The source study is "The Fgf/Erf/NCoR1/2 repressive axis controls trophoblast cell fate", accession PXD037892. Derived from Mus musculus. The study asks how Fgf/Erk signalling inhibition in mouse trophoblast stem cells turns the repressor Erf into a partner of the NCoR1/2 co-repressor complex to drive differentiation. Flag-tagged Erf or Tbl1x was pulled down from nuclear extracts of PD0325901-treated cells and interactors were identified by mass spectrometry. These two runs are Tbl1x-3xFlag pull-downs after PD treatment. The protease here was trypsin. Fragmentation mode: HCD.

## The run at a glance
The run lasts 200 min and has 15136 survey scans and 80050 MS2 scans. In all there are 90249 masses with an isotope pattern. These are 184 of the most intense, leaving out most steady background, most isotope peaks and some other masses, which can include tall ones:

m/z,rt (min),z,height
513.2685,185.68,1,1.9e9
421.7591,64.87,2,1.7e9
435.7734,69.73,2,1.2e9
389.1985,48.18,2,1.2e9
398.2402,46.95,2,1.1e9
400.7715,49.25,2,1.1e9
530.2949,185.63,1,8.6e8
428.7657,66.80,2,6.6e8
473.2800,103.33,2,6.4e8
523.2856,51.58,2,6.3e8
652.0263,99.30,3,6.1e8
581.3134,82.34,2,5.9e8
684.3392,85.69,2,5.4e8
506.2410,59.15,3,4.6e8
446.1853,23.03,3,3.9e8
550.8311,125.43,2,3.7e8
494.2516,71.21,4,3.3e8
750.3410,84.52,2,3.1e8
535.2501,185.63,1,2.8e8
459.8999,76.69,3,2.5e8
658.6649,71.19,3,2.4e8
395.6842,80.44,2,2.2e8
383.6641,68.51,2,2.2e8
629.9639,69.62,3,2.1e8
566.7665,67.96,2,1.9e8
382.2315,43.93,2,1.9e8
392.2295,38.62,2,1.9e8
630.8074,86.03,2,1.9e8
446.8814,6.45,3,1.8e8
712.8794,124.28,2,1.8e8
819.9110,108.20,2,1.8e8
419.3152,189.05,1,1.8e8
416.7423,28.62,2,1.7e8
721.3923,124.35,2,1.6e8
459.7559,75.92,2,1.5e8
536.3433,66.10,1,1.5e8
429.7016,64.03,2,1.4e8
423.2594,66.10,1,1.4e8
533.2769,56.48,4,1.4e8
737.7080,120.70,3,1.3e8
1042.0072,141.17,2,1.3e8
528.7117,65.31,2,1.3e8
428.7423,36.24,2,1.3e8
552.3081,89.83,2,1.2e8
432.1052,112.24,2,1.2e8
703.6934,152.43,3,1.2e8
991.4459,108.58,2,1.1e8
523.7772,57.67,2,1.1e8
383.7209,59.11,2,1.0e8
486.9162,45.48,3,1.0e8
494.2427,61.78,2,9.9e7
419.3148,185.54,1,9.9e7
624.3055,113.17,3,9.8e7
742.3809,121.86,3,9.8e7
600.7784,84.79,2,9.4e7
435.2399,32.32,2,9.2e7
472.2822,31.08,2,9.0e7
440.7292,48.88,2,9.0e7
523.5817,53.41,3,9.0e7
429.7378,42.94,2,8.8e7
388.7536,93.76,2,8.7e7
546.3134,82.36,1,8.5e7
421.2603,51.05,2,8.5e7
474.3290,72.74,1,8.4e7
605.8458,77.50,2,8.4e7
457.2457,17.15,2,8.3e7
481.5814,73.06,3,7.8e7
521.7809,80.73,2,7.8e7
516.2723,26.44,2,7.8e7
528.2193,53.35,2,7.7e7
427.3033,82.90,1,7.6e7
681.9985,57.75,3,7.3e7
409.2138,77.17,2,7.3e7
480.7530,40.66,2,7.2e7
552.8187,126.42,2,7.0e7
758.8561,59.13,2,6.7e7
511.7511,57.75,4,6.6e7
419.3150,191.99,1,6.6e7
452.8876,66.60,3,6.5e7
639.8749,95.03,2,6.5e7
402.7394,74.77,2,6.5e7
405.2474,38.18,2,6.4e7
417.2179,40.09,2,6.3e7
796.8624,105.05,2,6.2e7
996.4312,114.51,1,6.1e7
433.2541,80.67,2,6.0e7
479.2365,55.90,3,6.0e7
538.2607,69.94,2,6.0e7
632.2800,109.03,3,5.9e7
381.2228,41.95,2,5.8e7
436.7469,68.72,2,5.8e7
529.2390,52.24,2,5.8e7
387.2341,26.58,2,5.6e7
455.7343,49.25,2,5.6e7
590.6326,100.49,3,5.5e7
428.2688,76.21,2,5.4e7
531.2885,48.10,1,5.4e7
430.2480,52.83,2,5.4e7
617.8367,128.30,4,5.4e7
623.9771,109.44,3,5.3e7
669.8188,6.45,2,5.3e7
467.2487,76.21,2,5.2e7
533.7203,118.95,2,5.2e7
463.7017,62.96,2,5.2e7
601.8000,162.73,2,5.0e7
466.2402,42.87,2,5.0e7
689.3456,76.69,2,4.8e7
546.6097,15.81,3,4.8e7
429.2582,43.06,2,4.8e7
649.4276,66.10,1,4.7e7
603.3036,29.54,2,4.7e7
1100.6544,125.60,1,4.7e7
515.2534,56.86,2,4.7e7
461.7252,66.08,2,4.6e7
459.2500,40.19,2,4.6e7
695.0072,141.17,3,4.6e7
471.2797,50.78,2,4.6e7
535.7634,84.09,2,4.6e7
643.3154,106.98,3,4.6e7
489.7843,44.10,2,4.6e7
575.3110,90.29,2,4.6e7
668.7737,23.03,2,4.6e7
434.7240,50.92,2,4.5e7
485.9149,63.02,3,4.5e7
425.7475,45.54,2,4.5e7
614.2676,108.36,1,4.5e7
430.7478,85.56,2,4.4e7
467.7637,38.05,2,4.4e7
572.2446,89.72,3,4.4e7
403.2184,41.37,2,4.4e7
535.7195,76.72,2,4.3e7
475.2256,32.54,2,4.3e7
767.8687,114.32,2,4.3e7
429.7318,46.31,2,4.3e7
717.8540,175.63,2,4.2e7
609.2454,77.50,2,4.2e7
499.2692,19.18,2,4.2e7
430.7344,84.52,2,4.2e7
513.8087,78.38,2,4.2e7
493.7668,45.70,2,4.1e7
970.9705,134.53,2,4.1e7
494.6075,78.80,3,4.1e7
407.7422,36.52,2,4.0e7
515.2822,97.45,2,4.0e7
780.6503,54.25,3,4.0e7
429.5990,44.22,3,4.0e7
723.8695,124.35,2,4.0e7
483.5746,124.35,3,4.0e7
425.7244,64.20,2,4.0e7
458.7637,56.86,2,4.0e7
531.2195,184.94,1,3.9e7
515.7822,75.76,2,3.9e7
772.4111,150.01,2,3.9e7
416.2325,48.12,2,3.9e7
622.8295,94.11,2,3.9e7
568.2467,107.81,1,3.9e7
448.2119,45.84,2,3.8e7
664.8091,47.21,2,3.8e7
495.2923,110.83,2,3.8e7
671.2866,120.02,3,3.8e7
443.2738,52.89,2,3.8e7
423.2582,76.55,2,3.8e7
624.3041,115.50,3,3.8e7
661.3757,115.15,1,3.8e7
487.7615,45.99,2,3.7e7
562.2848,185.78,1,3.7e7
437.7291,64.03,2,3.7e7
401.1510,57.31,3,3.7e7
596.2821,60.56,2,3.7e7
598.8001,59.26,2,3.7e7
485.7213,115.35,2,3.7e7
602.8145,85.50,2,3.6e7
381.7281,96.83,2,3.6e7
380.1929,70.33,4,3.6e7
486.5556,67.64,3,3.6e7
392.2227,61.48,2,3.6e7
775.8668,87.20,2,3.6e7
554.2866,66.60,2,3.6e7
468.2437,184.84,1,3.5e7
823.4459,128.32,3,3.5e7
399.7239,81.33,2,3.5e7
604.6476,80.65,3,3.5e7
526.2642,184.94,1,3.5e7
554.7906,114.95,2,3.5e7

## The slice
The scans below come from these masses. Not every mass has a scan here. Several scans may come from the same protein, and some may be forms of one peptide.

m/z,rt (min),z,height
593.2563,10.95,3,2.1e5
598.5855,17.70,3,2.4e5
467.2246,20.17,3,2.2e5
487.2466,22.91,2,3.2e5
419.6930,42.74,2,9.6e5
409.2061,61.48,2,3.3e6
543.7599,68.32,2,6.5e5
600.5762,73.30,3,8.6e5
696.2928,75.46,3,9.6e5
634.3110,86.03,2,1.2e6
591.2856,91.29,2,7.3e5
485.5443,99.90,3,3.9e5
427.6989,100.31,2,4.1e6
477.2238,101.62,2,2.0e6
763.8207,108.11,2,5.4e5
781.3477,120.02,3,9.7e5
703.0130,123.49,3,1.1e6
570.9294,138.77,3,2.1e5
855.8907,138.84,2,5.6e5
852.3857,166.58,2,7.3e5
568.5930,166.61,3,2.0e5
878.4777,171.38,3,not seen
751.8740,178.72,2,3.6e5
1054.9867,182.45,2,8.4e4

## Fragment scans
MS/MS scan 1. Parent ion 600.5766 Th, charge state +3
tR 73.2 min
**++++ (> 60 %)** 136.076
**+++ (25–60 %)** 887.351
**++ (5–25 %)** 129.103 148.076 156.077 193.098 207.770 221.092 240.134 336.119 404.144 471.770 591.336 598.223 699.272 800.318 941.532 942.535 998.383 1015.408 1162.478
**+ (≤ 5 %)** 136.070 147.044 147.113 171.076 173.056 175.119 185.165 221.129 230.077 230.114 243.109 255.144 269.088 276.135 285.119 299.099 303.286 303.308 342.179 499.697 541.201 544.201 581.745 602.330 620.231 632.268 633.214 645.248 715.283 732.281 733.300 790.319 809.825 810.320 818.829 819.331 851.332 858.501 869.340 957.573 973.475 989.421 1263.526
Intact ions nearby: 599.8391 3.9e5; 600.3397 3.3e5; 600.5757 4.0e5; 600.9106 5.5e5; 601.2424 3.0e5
Possible identities:
1. YGDGGSTFQSTTGHC[+45.9877]VH (high)
Source protein: Heterogeneous nuclear ribonucleoprotein H (Hnrnph1, O35737)
Marked peaks: [(136.076, "imm(Y)"), (887.351, "y8"), (156.077, "y1"), (221.092, "b2"), (998.383, "y9-17"), (598.223, "y5"), (193.098, "a2"), (699.272, "y6"), (404.144, "y3"), (800.318, "y7"), (1015.408, "y9"), (336.119, "b3"), (1162.478, "y10"), (499.697, "y9-17^2+"), (581.745, "y10^2+"), (620.231, "b7-18"), (255.144, "y2"), (230.077, "internal GDG"), (541.201, "y4"), (276.135, "internal FQ"), (173.056, "internal GD"), (818.829, "y16^2+"), (632.268, "y11^2+"), (810.320, "y16-17^2+"), (869.340, "y8-18"), (1263.526, "y11"), (809.825, "y16-18^2+"), (790.319, "y15^2+")]

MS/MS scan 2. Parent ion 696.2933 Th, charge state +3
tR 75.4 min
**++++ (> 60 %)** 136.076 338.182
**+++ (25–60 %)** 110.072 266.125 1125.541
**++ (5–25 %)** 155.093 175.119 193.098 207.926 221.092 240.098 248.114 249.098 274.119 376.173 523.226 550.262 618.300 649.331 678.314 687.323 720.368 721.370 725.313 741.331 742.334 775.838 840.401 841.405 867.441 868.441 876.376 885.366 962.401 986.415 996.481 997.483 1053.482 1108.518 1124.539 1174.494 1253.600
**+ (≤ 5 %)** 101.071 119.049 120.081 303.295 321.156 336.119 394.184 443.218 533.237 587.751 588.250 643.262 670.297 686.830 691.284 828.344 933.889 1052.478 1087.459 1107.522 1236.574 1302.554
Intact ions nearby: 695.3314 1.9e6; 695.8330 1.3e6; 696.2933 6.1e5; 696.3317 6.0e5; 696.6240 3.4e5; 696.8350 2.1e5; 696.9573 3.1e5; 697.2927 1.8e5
Against scan 1, this peptide measures about 287.15 Da heavier. Recurring here: that scan's b2 and b3. Moved by the same mass: scan 1's y1 to 443.218 (y3 here), y3 to 691.284 (y5 here), y4 to 828.344 (y6 here), y5 to 885.366 (y7 here), y6 to 986.415 (y8 here).
Possible identities:
1. YGDGGSTFQSTTGHC[+45.9877]VHMR (fairly high)
Source protein: Heterogeneous nuclear ribonucleoprotein H (Hnrnph1, O35737)
Marked peaks: [(136.076, "imm(Y)"), (110.072, "imm(H)"), (175.119, "y1"), (1174.494, "y10"), (221.092, "b2"), (962.401, "y18^2+"), (876.376, "y16^2+"), (885.366, "y7"), (193.098, "a2"), (775.838, "y13^2+"), (986.415, "y8"), (725.313, "y12^2+"), (443.218, "y3"), (691.284, "y5"), (1302.554, "y11"), (1087.459, "y9"), (336.119, "b3"), (120.081, "imm(F)"), (643.262, "y11-17^2+"), (588.250, "y10^2+ isotope"), (101.071, "imm(Q)"), (828.344, "y6"), (587.751, "y10^2+"), (933.889, "y17^2+")]
Probably mixed in: HQQEFAVPDYR/2 at m/z 695.33, with b2 266.125, y2 338.182, b3 394.184, b4 523.226, y4 550.262, y5 649.331, b5 670.297, y6 720.368, b6 741.331, b7 840.401, y7 867.441, y8 996.481, b9 1052.478, y9 1124.539

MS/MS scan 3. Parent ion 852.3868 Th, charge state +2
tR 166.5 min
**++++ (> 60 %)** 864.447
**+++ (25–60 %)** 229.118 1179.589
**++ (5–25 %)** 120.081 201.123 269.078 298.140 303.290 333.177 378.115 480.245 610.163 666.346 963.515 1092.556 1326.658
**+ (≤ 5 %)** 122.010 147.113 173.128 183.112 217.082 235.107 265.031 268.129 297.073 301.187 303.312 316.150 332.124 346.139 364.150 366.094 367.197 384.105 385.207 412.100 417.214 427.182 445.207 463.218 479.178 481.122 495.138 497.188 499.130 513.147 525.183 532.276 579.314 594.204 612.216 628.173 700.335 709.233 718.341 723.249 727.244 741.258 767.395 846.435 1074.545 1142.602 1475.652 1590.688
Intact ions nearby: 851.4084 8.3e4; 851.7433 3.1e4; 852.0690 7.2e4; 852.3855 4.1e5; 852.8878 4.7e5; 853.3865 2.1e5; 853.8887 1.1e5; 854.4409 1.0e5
Possible identities:
1. IDC[+45.9877]FSEVPTSVFGEK (high)
Source protein: Nucleolar protein 56 (Nop56, Q9D6Z1)
Marked peaks: [(864.447, "y8"), (229.118, "b2"), (1179.589, "y11"), (963.515, "y9"), (480.245, "y4"), (378.115, "b3"), (1092.556, "y10"), (201.123, "a2"), (120.081, "imm(F)"), (269.078, "internal C[+45.9877]F-28"), (333.177, "y3"), (1326.658, "y12"), (666.346, "y6"), (316.150, "y3-17"), (497.188, "a4"), (412.100, "internal DC[+45.9877]F"), (297.073, "internal C[+45.9877]F"), (846.435, "y8-18"), (1475.652, "y13"), (217.082, "internal SE"), (767.395, "y7"), (265.031, "internal DC[+45.9877]"), (384.105, "internal C[+45.9877]FS"), (579.314, "y5"), (741.258, "b6"), (513.147, "internal C[+45.9877]FSE"), (147.113, "y1"), (385.207, "internal VPTS"), (1074.545, "y10-18"), (723.249, "b6-18"), (532.276, "internal PTSVF"), (463.218, "y4-17"), (612.216, "b5"), (364.150, "internal FSE"), (366.094, "internal C[+45.9877]FS-18"), (346.139, "internal FSE-18"), (1590.688, "y14"), (235.107, "internal FS"), (499.130, "internal DC[+45.9877]FS"), (525.183, "b4"), (594.204, "b5-18")]

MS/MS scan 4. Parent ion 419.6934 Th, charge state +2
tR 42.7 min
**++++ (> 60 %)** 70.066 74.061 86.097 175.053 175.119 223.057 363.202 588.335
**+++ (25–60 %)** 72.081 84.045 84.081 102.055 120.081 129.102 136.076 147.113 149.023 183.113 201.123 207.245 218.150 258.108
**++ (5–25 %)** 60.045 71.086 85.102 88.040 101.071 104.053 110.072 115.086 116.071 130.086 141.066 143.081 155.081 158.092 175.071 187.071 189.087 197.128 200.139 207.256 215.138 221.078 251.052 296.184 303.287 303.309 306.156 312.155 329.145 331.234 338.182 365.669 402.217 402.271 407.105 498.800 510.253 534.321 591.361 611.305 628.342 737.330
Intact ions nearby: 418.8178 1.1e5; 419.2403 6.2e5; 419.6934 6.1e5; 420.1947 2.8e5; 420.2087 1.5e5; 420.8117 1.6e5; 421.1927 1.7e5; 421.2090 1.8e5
Possible identities:
1. TC[+45.9877]GEAIAK (high)
Source protein: Zinc finger protein 281 (Znf281, Q99LI5)
Marked peaks: [(223.057, "a2"), (74.061, "a1"), (86.097, "imm(L/I)"), (588.335, "y6"), (129.102, "y1-18"), (147.113, "y1"), (218.150, "y2"), (84.081, "imm(K-17)"), (84.045, "imm(E-18)"), (258.108, "internal GEA"), (102.055, "imm(E)"), (201.123, "y2-17"), (130.086, "y1-17"), (251.052, "b2"), (402.271, "y4"), (331.234, "y3"), (737.330, "y7"), (407.105, "internal C[+45.9877]GEA"), (200.139, "y2-18")]

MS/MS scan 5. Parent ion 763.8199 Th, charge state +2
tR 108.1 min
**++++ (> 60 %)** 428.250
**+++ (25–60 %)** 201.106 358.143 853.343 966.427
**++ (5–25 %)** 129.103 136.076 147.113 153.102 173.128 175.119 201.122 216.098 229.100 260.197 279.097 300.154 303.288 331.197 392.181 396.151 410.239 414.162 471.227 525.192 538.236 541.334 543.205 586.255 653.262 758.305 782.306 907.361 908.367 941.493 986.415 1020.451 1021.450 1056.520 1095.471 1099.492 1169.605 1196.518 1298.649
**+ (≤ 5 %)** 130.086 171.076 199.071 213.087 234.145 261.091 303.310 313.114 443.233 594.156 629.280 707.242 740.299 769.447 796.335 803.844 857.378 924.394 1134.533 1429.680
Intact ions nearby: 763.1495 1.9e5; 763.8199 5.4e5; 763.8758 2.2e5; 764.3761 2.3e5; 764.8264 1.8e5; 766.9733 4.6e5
Possible identities:
1. ESNTELAEDC[+45.9877]EIK (high)
Source protein: Kininogen-1 (Kng1, O08677)
Marked peaks: [(853.343, "y7"), (966.427, "y8"), (782.306, "y6"), (1095.471, "y9"), (147.113, "y1"), (414.162, "b4-18"), (1196.518, "y10"), (538.236, "y4"), (653.262, "y5"), (260.197, "y2"), (129.103, "y1-18"), (543.205, "b5-18"), (199.071, "b2-18"), (313.114, "b3-18"), (130.086, "y1-17")]

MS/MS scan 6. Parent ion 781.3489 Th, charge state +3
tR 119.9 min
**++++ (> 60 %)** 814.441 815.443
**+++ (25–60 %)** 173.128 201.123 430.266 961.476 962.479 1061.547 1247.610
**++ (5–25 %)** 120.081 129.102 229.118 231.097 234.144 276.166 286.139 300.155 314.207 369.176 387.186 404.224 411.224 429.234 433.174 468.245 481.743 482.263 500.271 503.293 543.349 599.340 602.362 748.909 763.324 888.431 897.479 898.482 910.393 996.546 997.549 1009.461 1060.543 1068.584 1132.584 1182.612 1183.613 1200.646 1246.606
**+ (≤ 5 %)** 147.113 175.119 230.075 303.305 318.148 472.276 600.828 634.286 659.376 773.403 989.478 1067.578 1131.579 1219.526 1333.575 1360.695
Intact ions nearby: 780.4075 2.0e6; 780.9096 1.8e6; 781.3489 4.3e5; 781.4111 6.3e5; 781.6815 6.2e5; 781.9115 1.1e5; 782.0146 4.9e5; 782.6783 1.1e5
Possible identities:
1. KGGEFDEFVNDDTDDDLPVSK (high)
Source protein: RNA polymerase-associated protein CTR9 homolog (Ctr9, Q62018)
Marked peaks: [(430.266, "y4"), (910.393, "b8"), (120.081, "imm(F)"), (763.324, "b7"), (234.144, "y2"), (1009.461, "b9"), (888.431, "y8"), (543.349, "y5"), (129.102, "y1-18"), (773.403, "y7"), (634.286, "b6"), (989.478, "y9"), (1333.575, "y12"), (147.113, "y1"), (1219.526, "y11")]

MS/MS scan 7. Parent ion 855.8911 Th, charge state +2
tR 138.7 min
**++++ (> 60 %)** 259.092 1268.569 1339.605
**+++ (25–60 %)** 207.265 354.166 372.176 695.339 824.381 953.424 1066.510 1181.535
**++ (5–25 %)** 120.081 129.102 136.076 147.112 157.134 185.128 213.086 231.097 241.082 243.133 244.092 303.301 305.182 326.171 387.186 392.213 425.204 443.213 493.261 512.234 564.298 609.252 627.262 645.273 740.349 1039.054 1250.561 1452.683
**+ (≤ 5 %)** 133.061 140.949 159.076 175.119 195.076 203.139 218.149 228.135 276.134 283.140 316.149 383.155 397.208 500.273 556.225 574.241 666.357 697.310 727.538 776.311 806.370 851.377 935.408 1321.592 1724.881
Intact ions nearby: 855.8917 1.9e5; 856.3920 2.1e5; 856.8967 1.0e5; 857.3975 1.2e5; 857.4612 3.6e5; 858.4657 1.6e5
Possible identities:
1. EELASDLEEMATSSAK (high)
Source protein: Nucleolar protein 56 (Nop56, Q9D6Z1)
Marked peaks: [(1268.569, "y12"), (259.092, "b2"), (1339.605, "y13"), (953.424, "y9"), (1181.535, "y11"), (354.166, "b3-18"), (824.381, "y8"), (1066.510, "y10"), (372.176, "b3"), (695.339, "y7"), (231.097, "a2"), (493.261, "y5"), (564.298, "y6"), (241.082, "b2-18"), (1452.683, "y14"), (392.213, "y4"), (425.204, "b4-18"), (1250.561, "y12-18"), (129.102, "y1-18"), (243.133, "internal EL"), (305.182, "y3"), (645.273, "b6"), (185.128, "internal LA"), (512.234, "b5-18"), (627.262, "b6-18"), (740.349, "b7-18"), (387.186, "internal LASD"), (443.213, "b4"), (147.112, "y1"), (157.134, "internal LA-28"), (1321.592, "y13-18"), (218.149, "y2"), (935.408, "y9-18"), (159.076, "internal AS"), (316.149, "internal SDL"), (806.370, "y8-18")]

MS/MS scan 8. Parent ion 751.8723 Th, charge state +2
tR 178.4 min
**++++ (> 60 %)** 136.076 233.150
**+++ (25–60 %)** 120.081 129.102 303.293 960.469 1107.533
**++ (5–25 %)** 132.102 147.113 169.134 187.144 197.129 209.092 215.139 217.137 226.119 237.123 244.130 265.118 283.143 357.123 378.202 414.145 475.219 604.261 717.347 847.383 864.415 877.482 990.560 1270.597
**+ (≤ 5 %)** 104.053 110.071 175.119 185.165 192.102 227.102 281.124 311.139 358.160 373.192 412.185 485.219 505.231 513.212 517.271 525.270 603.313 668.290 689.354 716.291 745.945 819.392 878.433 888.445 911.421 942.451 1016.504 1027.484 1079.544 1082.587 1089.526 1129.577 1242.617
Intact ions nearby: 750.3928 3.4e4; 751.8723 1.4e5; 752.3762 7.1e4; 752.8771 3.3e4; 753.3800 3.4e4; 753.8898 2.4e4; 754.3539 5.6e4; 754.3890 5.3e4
Possible identities:
1. DKPVYDELFYTL (high)
Source protein: EH domain-containing protein 4 (Ehd4, Q9EQP2)
Marked peaks: [(136.076, "imm(Y)"), (233.150, "y2"), (120.081, "imm(F)"), (1107.533, "b9"), (960.469, "b8"), (265.118, "internal YT"), (226.119, "b2-18"), (132.102, "y1"), (475.219, "internal PVYD"), (717.347, "internal PVYDEL"), (215.139, "y2-18"), (604.261, "internal PVYDE"), (1270.597, "b10"), (237.123, "internal YT-28"), (169.134, "internal PV-28"), (847.383, "b7"), (244.130, "b2"), (378.202, "y3-18"), (283.143, "internal FY-28"), (197.129, "internal PV"), (311.139, "internal FY"), (505.231, "internal DELF"), (819.392, "a7"), (412.185, "internal FYT"), (227.102, "b2-17"), (942.451, "b8-18"), (1089.526, "b9-18"), (1079.544, "a9"), (358.160, "internal DEL"), (603.313, "b5"), (525.270, "y4-18")]

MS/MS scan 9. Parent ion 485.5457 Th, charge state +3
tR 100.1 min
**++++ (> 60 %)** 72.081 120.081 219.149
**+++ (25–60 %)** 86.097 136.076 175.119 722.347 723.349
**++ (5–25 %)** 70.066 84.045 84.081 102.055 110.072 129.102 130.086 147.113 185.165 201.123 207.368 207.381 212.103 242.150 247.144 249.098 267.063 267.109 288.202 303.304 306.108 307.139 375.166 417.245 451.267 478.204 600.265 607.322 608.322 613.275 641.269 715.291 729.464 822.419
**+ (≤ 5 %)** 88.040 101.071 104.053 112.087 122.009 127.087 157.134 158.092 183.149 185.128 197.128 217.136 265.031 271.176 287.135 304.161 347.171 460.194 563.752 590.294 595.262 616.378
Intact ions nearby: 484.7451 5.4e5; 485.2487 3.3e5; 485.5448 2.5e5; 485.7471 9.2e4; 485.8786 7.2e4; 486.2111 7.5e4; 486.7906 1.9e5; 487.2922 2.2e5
Possible identities:
1. EHPNYVDC[+45.9877]YLR (high)
Source protein: RNA polymerase-associated protein CTR9 homolog (Ctr9, Q62018)
Marked peaks: [(72.081, "imm(V)"), (86.097, "imm(L/I)"), (136.076, "imm(Y)"), (175.119, "y1"), (715.291, "y5"), (70.066, "imm(P)"), (641.269, "b5"), (600.265, "y4"), (267.109, "b2"), (375.166, "internal PNY"), (212.103, "internal PN"), (110.072, "imm(H)"), (478.204, "b4"), (613.275, "a5"), (288.202, "y2"), (451.267, "y3"), (249.098, "b2-18"), (102.055, "a1"), (84.045, "imm(E-18)"), (271.176, "y2-17"), (88.040, "imm(D)"), (265.031, "internal DC[+45.9877]"), (112.087, "imm(R-17)"), (158.092, "y1-17"), (460.194, "b4-18")]

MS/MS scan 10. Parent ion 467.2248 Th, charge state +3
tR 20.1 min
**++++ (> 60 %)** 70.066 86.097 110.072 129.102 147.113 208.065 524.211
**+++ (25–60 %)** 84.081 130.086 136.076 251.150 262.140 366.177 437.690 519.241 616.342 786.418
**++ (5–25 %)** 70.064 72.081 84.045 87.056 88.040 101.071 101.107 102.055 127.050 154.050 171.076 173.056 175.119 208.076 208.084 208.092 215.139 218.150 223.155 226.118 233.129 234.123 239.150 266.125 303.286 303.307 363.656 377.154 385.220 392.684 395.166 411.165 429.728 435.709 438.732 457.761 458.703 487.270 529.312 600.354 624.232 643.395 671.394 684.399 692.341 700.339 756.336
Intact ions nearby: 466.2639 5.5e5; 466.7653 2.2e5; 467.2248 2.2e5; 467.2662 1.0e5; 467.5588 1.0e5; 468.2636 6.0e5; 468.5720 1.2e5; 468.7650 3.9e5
Possible identities:
1. HQEEPYSERPK (high)
Source protein: Centrosomal protein of 170 kDa protein B (Cep170b, Q80U49)
Marked peaks: [(129.102, "y1-18"), (70.066, "imm(P)"), (524.211, "b4"), (147.113, "y1"), (110.072, "imm(H)"), (130.086, "y1-17"), (616.342, "y5"), (84.081, "imm(K-17)"), (136.076, "imm(Y)"), (266.125, "b2"), (84.045, "imm(E-18)"), (700.339, "precursor^2+"), (101.071, "imm(Q)"), (438.732, "y7^2+"), (102.055, "imm(E)"), (395.166, "b3"), (429.728, "y7-18^2+"), (377.154, "b3-18"), (529.312, "y4"), (101.107, "imm(K)")]

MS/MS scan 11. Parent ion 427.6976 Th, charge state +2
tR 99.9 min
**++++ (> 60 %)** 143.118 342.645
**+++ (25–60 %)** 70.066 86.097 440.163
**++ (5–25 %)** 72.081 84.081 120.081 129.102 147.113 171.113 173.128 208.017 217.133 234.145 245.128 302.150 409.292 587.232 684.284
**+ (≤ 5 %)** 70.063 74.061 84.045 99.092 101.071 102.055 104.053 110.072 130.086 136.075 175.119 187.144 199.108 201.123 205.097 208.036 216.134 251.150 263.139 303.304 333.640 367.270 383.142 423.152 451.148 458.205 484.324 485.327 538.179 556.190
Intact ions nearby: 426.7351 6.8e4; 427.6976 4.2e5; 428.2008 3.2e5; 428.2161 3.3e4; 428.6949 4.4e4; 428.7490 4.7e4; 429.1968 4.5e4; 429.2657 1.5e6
Possible identities:
1. GLPFGC[+45.9877]SK (high)
Source protein: Heterogeneous nuclear ribonucleoprotein H (Hnrnph1, O35737) (or a close relative)
Marked peaks: [(342.645, "y6^2+"), (143.118, "a2"), (70.066, "imm(P)"), (86.097, "imm(L/I)"), (440.163, "y4"), (587.232, "y5"), (217.133, "internal PF-28"), (171.113, "b2"), (129.102, "y1-18"), (684.284, "y6"), (147.113, "y1"), (245.128, "internal PF"), (84.081, "imm(K-17)"), (120.081, "imm(F)"), (234.145, "y2"), (302.150, "internal PFG"), (130.086, "y1-17"), (383.142, "y3"), (333.640, "y6-18^2+"), (216.134, "y2-18"), (451.148, "internal PFGC[+45.9877]"), (538.179, "internal PFGC[+45.9877]S"), (205.097, "internal FG")]

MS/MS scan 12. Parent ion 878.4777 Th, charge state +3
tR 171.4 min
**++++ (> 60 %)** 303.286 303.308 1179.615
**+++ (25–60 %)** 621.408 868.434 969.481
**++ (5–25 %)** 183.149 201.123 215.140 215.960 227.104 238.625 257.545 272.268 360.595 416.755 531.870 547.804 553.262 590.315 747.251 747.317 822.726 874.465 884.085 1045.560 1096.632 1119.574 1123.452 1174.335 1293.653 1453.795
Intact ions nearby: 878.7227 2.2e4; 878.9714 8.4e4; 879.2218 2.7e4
Possible identities: not identified

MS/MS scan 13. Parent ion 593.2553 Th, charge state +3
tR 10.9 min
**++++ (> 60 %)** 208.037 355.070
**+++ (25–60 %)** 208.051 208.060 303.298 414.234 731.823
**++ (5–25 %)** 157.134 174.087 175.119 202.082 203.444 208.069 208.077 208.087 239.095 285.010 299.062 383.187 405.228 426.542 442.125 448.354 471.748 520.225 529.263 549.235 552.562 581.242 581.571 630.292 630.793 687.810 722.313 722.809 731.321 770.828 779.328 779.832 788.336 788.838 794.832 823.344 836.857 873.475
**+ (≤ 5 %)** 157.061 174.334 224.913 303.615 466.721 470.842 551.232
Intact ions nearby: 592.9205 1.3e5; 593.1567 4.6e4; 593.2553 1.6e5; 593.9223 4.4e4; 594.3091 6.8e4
Possible identities:
1. NSNSDSDDDERPNRR with an M+1 precursor (high)
Source protein: RNA polymerase-associated protein CTR9 homolog (Ctr9, Q62018)
Marked peaks: [(414.234, "y6^2+"), (731.823, "y12^2+ isotope"), (731.321, "y12^2+"), (175.119, "y1"), (202.082, "b2"), (630.793, "y10^2+ isotope"), (529.263, "y8^2+"), (630.292, "y10^2+"), (687.810, "y11^2+"), (788.838, "y13^2+ isotope"), (823.344, "y14-17^2+"), (722.809, "y12-17^2+"), (779.832, "y13-17^2+"), (174.087, "a2"), (788.336, "y13^2+"), (722.313, "y12-18^2+"), (405.228, "y6-18^2+"), (471.748, "y7^2+"), (779.328, "y13-18^2+")]

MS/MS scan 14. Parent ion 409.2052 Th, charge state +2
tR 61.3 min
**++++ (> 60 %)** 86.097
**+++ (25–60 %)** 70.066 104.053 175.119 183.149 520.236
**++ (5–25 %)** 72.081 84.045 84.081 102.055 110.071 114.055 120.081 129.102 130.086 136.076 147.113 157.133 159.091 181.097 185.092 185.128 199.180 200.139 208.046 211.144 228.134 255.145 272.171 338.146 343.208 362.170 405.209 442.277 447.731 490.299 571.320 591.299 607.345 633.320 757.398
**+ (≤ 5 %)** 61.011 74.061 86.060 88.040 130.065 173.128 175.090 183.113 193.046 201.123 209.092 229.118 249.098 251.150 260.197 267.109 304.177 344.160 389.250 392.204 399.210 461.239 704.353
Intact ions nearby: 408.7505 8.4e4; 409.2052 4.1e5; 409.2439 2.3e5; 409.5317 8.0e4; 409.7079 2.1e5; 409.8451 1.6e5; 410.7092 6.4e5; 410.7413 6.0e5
Possible identities:
1. [+42.0106]-AAIDTER (high)
Source protein: Arginine/serine-rich coiled-coil protein 2 (Rsrc2, S4R2L4)
Marked peaks: [(86.097, "imm(L/I)"), (520.236, "y4"), (175.119, "y1"), (405.209, "y3"), (185.092, "b2"), (633.320, "y5"), (102.055, "imm(E)"), (114.055, "b1"), (84.045, "imm(E-18)"), (86.060, "a1"), (74.061, "imm(T)"), (88.040, "imm(D)"), (704.353, "y6")]

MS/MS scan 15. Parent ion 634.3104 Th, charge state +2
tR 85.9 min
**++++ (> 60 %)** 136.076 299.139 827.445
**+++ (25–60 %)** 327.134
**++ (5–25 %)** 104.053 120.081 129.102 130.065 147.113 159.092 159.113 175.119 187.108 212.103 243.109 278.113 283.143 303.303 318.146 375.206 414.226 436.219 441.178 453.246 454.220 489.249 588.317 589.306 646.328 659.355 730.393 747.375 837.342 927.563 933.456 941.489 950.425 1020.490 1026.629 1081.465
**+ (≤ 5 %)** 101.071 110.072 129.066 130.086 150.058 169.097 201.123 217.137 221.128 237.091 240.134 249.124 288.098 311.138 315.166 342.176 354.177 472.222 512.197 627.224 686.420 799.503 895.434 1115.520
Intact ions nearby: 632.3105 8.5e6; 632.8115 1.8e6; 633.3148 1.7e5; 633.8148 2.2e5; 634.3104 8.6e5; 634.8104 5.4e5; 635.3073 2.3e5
Possible identities:
1. YYNPAAVNPMK (high)
Source protein: Arginine/serine-rich coiled-coil protein 2 (Rsrc2, S4R2L4)
Marked peaks: [(136.076, "imm(Y)"), (299.139, "a2"), (827.445, "y8"), (327.134, "b2"), (129.102, "y1-18"), (941.489, "y9"), (414.226, "y8^2+"), (375.206, "y3"), (489.249, "y4"), (659.355, "y6"), (730.393, "y7"), (453.246, "internal PAAVN"), (278.113, "internal YN"), (212.103, "internal NP"), (441.178, "b3"), (588.317, "y5"), (104.053, "imm(M)"), (147.113, "y1"), (354.177, "internal NPAA"), (169.097, "internal PA"), (130.086, "y1-17"), (240.134, "internal PAA"), (472.222, "y4-17")]

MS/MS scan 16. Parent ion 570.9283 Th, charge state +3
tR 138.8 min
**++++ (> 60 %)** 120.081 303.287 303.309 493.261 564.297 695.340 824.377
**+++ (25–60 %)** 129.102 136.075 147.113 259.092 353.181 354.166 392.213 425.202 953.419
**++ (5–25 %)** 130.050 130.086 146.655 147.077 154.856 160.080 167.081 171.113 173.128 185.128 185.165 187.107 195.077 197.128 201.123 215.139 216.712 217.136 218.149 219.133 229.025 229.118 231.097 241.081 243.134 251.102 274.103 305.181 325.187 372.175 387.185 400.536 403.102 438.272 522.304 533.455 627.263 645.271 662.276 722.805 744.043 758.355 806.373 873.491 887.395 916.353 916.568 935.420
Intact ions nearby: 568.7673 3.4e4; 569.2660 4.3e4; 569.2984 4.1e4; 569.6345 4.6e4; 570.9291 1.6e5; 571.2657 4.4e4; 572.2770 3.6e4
The same neutral mass as scan 7, at another charge and at about the same time. Recurring here: that scan's y2, y3, y4, y5, y6, y7, y8 and y9.
Possible identities:
1. EELASDLEEMATSSAK (high)
Source protein: Nucleolar protein 56 (Nop56, Q9D6Z1)
Marked peaks: [(564.297, "y6"), (695.340, "y7"), (824.377, "y8"), (493.261, "y5"), (129.102, "y1-18"), (392.213, "y4"), (147.113, "y1"), (354.166, "b3-18"), (953.419, "y9"), (425.202, "b4-18"), (259.092, "b2"), (645.271, "b6"), (130.086, "y1-17"), (229.118, "internal DL"), (201.123, "y2-17"), (231.097, "a2"), (274.103, "internal ASD"), (241.081, "b2-18"), (185.128, "internal LA"), (372.175, "b3"), (935.420, "y9-18"), (218.149, "y2"), (215.139, "internal EL-28"), (305.181, "y3"), (387.185, "internal LASD"), (243.134, "internal EL"), (887.395, "b8"), (758.355, "b7"), (806.373, "y8-18"), (627.263, "b6-18")]

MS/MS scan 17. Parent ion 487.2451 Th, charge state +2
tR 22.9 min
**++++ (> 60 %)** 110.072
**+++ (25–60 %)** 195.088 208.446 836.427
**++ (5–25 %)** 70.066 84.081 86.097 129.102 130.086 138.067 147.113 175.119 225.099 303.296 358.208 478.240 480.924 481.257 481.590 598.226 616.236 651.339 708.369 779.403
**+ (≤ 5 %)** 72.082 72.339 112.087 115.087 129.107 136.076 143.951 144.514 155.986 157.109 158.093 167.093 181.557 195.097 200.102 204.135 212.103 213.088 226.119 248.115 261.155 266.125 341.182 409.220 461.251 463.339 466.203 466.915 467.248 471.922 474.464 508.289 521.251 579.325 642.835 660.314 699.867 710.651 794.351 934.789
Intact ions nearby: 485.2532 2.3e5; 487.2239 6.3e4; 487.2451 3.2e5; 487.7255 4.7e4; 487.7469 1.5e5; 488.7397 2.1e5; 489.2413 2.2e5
Possible identities:
1. HGAEAVAYR (high)
Source protein: Centrosomal protein of 170 kDa protein B (Cep170b, Q80U49)
Marked peaks: [(110.072, "imm(H)"), (836.427, "y8"), (195.088, "b2"), (175.119, "y1"), (779.403, "y7"), (708.369, "y6"), (478.240, "precursor-18^2+"), (579.325, "y5"), (167.093, "a2"), (112.087, "imm(R-17)"), (158.093, "y1-17"), (266.125, "b3"), (72.082, "imm(V)"), (508.289, "y4"), (409.220, "y3"), (248.115, "b3-18"), (466.203, "b5"), (136.076, "imm(Y)"), (157.109, "y1-18")]

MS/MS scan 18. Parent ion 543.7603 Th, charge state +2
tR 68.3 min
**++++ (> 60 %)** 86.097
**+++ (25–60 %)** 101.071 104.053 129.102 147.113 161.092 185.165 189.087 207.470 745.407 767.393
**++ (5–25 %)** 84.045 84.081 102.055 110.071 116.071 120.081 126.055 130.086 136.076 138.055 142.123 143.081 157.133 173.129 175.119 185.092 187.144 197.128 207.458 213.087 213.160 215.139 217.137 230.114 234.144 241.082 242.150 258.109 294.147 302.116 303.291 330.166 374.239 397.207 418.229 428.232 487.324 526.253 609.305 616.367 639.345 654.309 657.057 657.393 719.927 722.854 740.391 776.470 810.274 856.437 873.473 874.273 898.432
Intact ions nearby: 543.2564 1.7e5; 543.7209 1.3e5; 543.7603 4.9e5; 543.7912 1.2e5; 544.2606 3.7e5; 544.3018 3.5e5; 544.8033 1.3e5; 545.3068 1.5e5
Possible identities:
1. TSMLQEYSK (high)
Source protein: Zinc finger protein 281 (Znf281, Q99LI5)
Marked peaks: [(86.097, "imm(L/I)"), (104.053, "imm(M)"), (129.102, "y1-18"), (767.393, "y6"), (147.113, "y1"), (101.071, "imm(Q)"), (161.092, "a2"), (189.087, "b2"), (84.081, "imm(K-17)"), (654.309, "y5"), (898.432, "y7"), (84.045, "imm(E-18)"), (136.076, "imm(Y)"), (302.116, "b3-18"), (526.253, "y4"), (234.144, "y2"), (130.086, "y1-17"), (397.207, "y3"), (102.055, "imm(E)")]
Probably mixed in: LTQEEINLK/2 at m/z 544.30, with b2 215.139, y3 374.239, y4 487.324, y5 616.367, y6 745.407

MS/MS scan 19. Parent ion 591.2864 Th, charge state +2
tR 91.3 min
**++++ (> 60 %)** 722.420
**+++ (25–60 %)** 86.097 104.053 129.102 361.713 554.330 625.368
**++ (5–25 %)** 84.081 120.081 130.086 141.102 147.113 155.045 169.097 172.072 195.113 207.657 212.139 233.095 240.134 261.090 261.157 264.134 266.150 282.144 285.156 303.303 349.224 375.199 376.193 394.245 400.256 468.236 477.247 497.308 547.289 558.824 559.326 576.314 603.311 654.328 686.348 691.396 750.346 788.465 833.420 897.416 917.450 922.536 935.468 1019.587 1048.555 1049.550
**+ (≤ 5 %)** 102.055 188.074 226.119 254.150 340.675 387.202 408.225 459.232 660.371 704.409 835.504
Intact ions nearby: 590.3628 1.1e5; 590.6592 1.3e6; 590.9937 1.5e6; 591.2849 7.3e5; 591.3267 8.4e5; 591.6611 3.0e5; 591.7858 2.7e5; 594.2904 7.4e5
Possible identities:
1. GNLFM[+15.9949]DINNK (high)
Source protein: Kininogen-1 (Kng1, O08677)
Marked peaks: [(86.097, "imm(L/I)"), (129.102, "y1-18"), (104.053, "imm(M)"), (172.072, "b2"), (750.346, "y6"), (84.081, "imm(K-17)"), (147.113, "y1"), (897.416, "y7"), (120.081, "imm(F)"), (833.420, "y7-64"), (261.157, "y2"), (375.199, "y3"), (130.086, "y1-17"), (285.156, "b3"), (686.348, "y6-64"), (603.311, "y5"), (155.045, "b2-17")]
Probably mixed in: MEKPPAPPSLPAGPPGVK/3 at m/z 590.66, with b2 261.090, y4 400.256, y5 497.308, y6 554.330, y7 625.368, b6 654.328, y8 722.420, y9 835.504, y10 922.536, b9 935.468, y11 1019.587, b10 1048.555

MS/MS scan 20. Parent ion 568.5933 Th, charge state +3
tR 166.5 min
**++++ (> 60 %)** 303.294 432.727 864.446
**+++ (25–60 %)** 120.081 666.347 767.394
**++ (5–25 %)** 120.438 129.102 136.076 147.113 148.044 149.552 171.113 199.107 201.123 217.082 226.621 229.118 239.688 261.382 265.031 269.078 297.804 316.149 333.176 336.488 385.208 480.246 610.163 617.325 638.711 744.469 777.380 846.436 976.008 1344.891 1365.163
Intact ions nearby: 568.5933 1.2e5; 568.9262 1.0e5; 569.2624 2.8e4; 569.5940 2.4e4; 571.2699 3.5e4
Same neutral mass as scan 3, at another charge and at about the same time. The peaks in common include that scan's b2, y1, y3, y4, y6, y7 and y8.
Possible identities:
1. IDC[+45.9877]FSEVPTSVFGEK (high)
Source protein: Nucleolar protein 56 (Nop56, Q9D6Z1)
Marked peaks: [(864.446, "y8"), (432.727, "y8^2+"), (120.081, "imm(F)"), (767.394, "y7"), (666.347, "y6"), (201.123, "a2"), (846.436, "y8-18"), (229.118, "b2"), (171.113, "internal PT-28"), (480.246, "y4"), (147.113, "y1"), (217.082, "internal SE"), (385.208, "internal VPTS"), (265.031, "internal DC[+45.9877]"), (333.176, "y3"), (199.107, "internal PT"), (316.149, "y3-17"), (129.102, "y1-18")]

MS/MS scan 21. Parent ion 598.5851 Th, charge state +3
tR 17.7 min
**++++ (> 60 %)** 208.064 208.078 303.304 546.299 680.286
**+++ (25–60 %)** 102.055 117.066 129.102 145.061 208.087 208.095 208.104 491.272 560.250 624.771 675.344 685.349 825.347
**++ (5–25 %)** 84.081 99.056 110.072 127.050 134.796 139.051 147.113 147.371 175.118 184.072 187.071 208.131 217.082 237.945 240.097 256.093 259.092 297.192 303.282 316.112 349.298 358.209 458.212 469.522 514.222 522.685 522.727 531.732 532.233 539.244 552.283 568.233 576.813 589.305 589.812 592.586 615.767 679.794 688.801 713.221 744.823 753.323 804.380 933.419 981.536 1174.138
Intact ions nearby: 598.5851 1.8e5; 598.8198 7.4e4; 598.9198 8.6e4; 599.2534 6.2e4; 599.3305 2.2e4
Possible identities:
1. GSGSEQEGEEEEGGERK (high)
Source protein: RNA polymerase-associated protein CTR9 homolog (Ctr9, Q62018)
Marked peaks: [(546.299, "y5"), (680.286, "y12-17^2+"), (560.250, "y10^2+"), (675.344, "y6"), (102.055, "imm(E)"), (129.102, "y1-18"), (624.771, "y11^2+"), (117.066, "a2"), (145.061, "b2"), (825.347, "y15^2+"), (184.072, "b3-18"), (753.323, "y13^2+"), (688.801, "y12^2+"), (84.081, "imm(K-17)"), (458.212, "y8-18^2+"), (804.380, "y7"), (679.794, "y12-18^2+"), (127.050, "b2-18"), (316.112, "internal EGE"), (147.113, "y1"), (615.767, "y11-18^2+"), (592.586, "precursor-18^3+")]

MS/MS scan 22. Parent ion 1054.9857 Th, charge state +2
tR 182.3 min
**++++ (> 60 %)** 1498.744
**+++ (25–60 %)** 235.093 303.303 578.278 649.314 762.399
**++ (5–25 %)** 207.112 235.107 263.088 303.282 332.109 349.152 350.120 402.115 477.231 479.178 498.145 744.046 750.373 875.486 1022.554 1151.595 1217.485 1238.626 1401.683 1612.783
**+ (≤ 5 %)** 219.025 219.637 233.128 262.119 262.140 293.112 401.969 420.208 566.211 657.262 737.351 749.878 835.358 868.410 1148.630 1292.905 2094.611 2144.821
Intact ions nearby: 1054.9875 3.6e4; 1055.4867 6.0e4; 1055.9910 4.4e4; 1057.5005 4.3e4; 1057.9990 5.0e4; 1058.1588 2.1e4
Possible identities: none found

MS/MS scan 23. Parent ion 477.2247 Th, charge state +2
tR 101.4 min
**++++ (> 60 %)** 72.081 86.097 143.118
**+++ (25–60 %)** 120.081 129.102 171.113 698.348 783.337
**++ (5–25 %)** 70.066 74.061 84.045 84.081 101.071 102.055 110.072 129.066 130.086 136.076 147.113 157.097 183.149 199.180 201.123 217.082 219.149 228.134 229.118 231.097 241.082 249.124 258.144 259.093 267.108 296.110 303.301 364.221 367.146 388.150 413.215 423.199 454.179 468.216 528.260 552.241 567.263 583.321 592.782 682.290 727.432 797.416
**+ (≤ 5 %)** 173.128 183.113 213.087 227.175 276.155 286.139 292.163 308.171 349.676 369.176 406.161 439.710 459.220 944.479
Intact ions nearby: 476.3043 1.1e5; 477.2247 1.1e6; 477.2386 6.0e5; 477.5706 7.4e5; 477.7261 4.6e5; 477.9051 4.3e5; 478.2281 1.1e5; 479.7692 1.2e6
Possible identities:
1. GLTDLSAC[+45.9877]K (high)
Source protein: Nucleolar protein 56 (Nop56, Q9D6Z1)
Marked peaks: [(143.118, "a2"), (86.097, "imm(L/I)"), (129.102, "y1-18"), (783.337, "y7"), (171.113, "b2"), (567.263, "y5"), (454.179, "y4"), (147.113, "y1"), (296.110, "y2"), (682.290, "y6"), (468.216, "precursor-18^2+"), (130.086, "y1-17"), (84.081, "imm(K-17)"), (367.146, "y3"), (74.061, "imm(T)"), (439.710, "y8-18^2+"), (369.176, "b4-18")]
Probably mixed in: AGVEEFVDGLHEK/3 at m/z 477.24, with b2 129.066, b3 228.134, y2 276.155, y3 413.215, y5 583.321, y6 698.348, y7 797.416, y8 944.479

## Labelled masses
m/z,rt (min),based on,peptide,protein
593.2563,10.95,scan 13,NSNSDSDDDERPNRR with an M+1 precursor,Ctr9
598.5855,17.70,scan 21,GSGSEQEGEEEEGGERK,Ctr9
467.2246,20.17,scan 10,HQEEPYSERPK,Cep170b
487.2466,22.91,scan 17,HGAEAVAYR,Cep170b
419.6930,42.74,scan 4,TC[+45.9877]GEAIAK,Znf281
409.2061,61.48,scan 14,[+42.0106]-AAIDTER,Rsrc2
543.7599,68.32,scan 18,TSMLQEYSK,Znf281
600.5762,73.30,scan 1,YGDGGSTFQSTTGHC[+45.9877]VH,Hnrnph1
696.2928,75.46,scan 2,YGDGGSTFQSTTGHC[+45.9877]VHMR,Hnrnph1
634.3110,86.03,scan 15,YYNPAAVNPMK,Rsrc2
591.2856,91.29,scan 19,GNLFM[+15.9949]DINNK,Kng1
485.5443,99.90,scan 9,EHPNYVDC[+45.9877]YLR,Ctr9
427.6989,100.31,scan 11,GLPFGC[+45.9877]SK,Hnrnph1 (or a close relative)
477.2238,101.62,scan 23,GLTDLSAC[+45.9877]K,Nop56
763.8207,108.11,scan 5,ESNTELAEDC[+45.9877]EIK,Kng1
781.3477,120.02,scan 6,KGGEFDEFVNDDTDDDLPVSK,Ctr9
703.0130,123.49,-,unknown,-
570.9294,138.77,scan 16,EELASDLEEMATSSAK,Nop56
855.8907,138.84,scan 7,EELASDLEEMATSSAK,Nop56
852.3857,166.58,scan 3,IDC[+45.9877]FSEVPTSVFGEK,Nop56
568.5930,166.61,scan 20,IDC[+45.9877]FSEVPTSVFGEK,Nop56
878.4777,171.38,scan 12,unknown,-
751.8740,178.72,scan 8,DKPVYDELFYTL,Ehd4
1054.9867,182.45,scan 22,unknown,-

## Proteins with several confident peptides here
- Scans 1, 2 and 11: 3 peptides of Heterogeneous nuclear ribonucleoprotein H (Hnrnph1, O35737). These scans cover residues 117-124 and 276-294 of its 449 residues. 1 of the peptides could also come from a close relative.
- Scans 3, 7, 16, 20 and 23: 3 peptides of Nucleolar protein 56 (Nop56, Q9D6Z1). These scans cover residues 135-143, 382-396 and 509-524 of its 580 residues.
- Scans 4 and 18: 2 peptides of Zinc finger protein 281 (Znf281, Q99LI5). These scans cover residues 363-370 and 659-667 of its 893 residues.
- Scans 5 and 19: 2 peptides of Kininogen-1 (Kng1, O08677). These scans cover residues 230-239 and 330-342 of its 661 residues.
- Scans 6, 9, 13 and 21: 4 peptides of RNA polymerase-associated protein CTR9 homolog (Ctr9, Q62018). These scans cover residues 526-536, 913-933, 940-956 and 1036-1050 of its 1173 residues.
- Scans 10 and 17: 2 peptides of Centrosomal protein of 170 kDa protein B (Cep170b, Q80U49). These scans cover residues 155-163 and 186-196 of its 1574 residues.
- Scans 14 and 15: 2 peptides of Arginine/serine-rich coiled-coil protein 2 (Rsrc2, S4R2L4). These scans cover residues 2-8 and 317-327 of its 434 residues.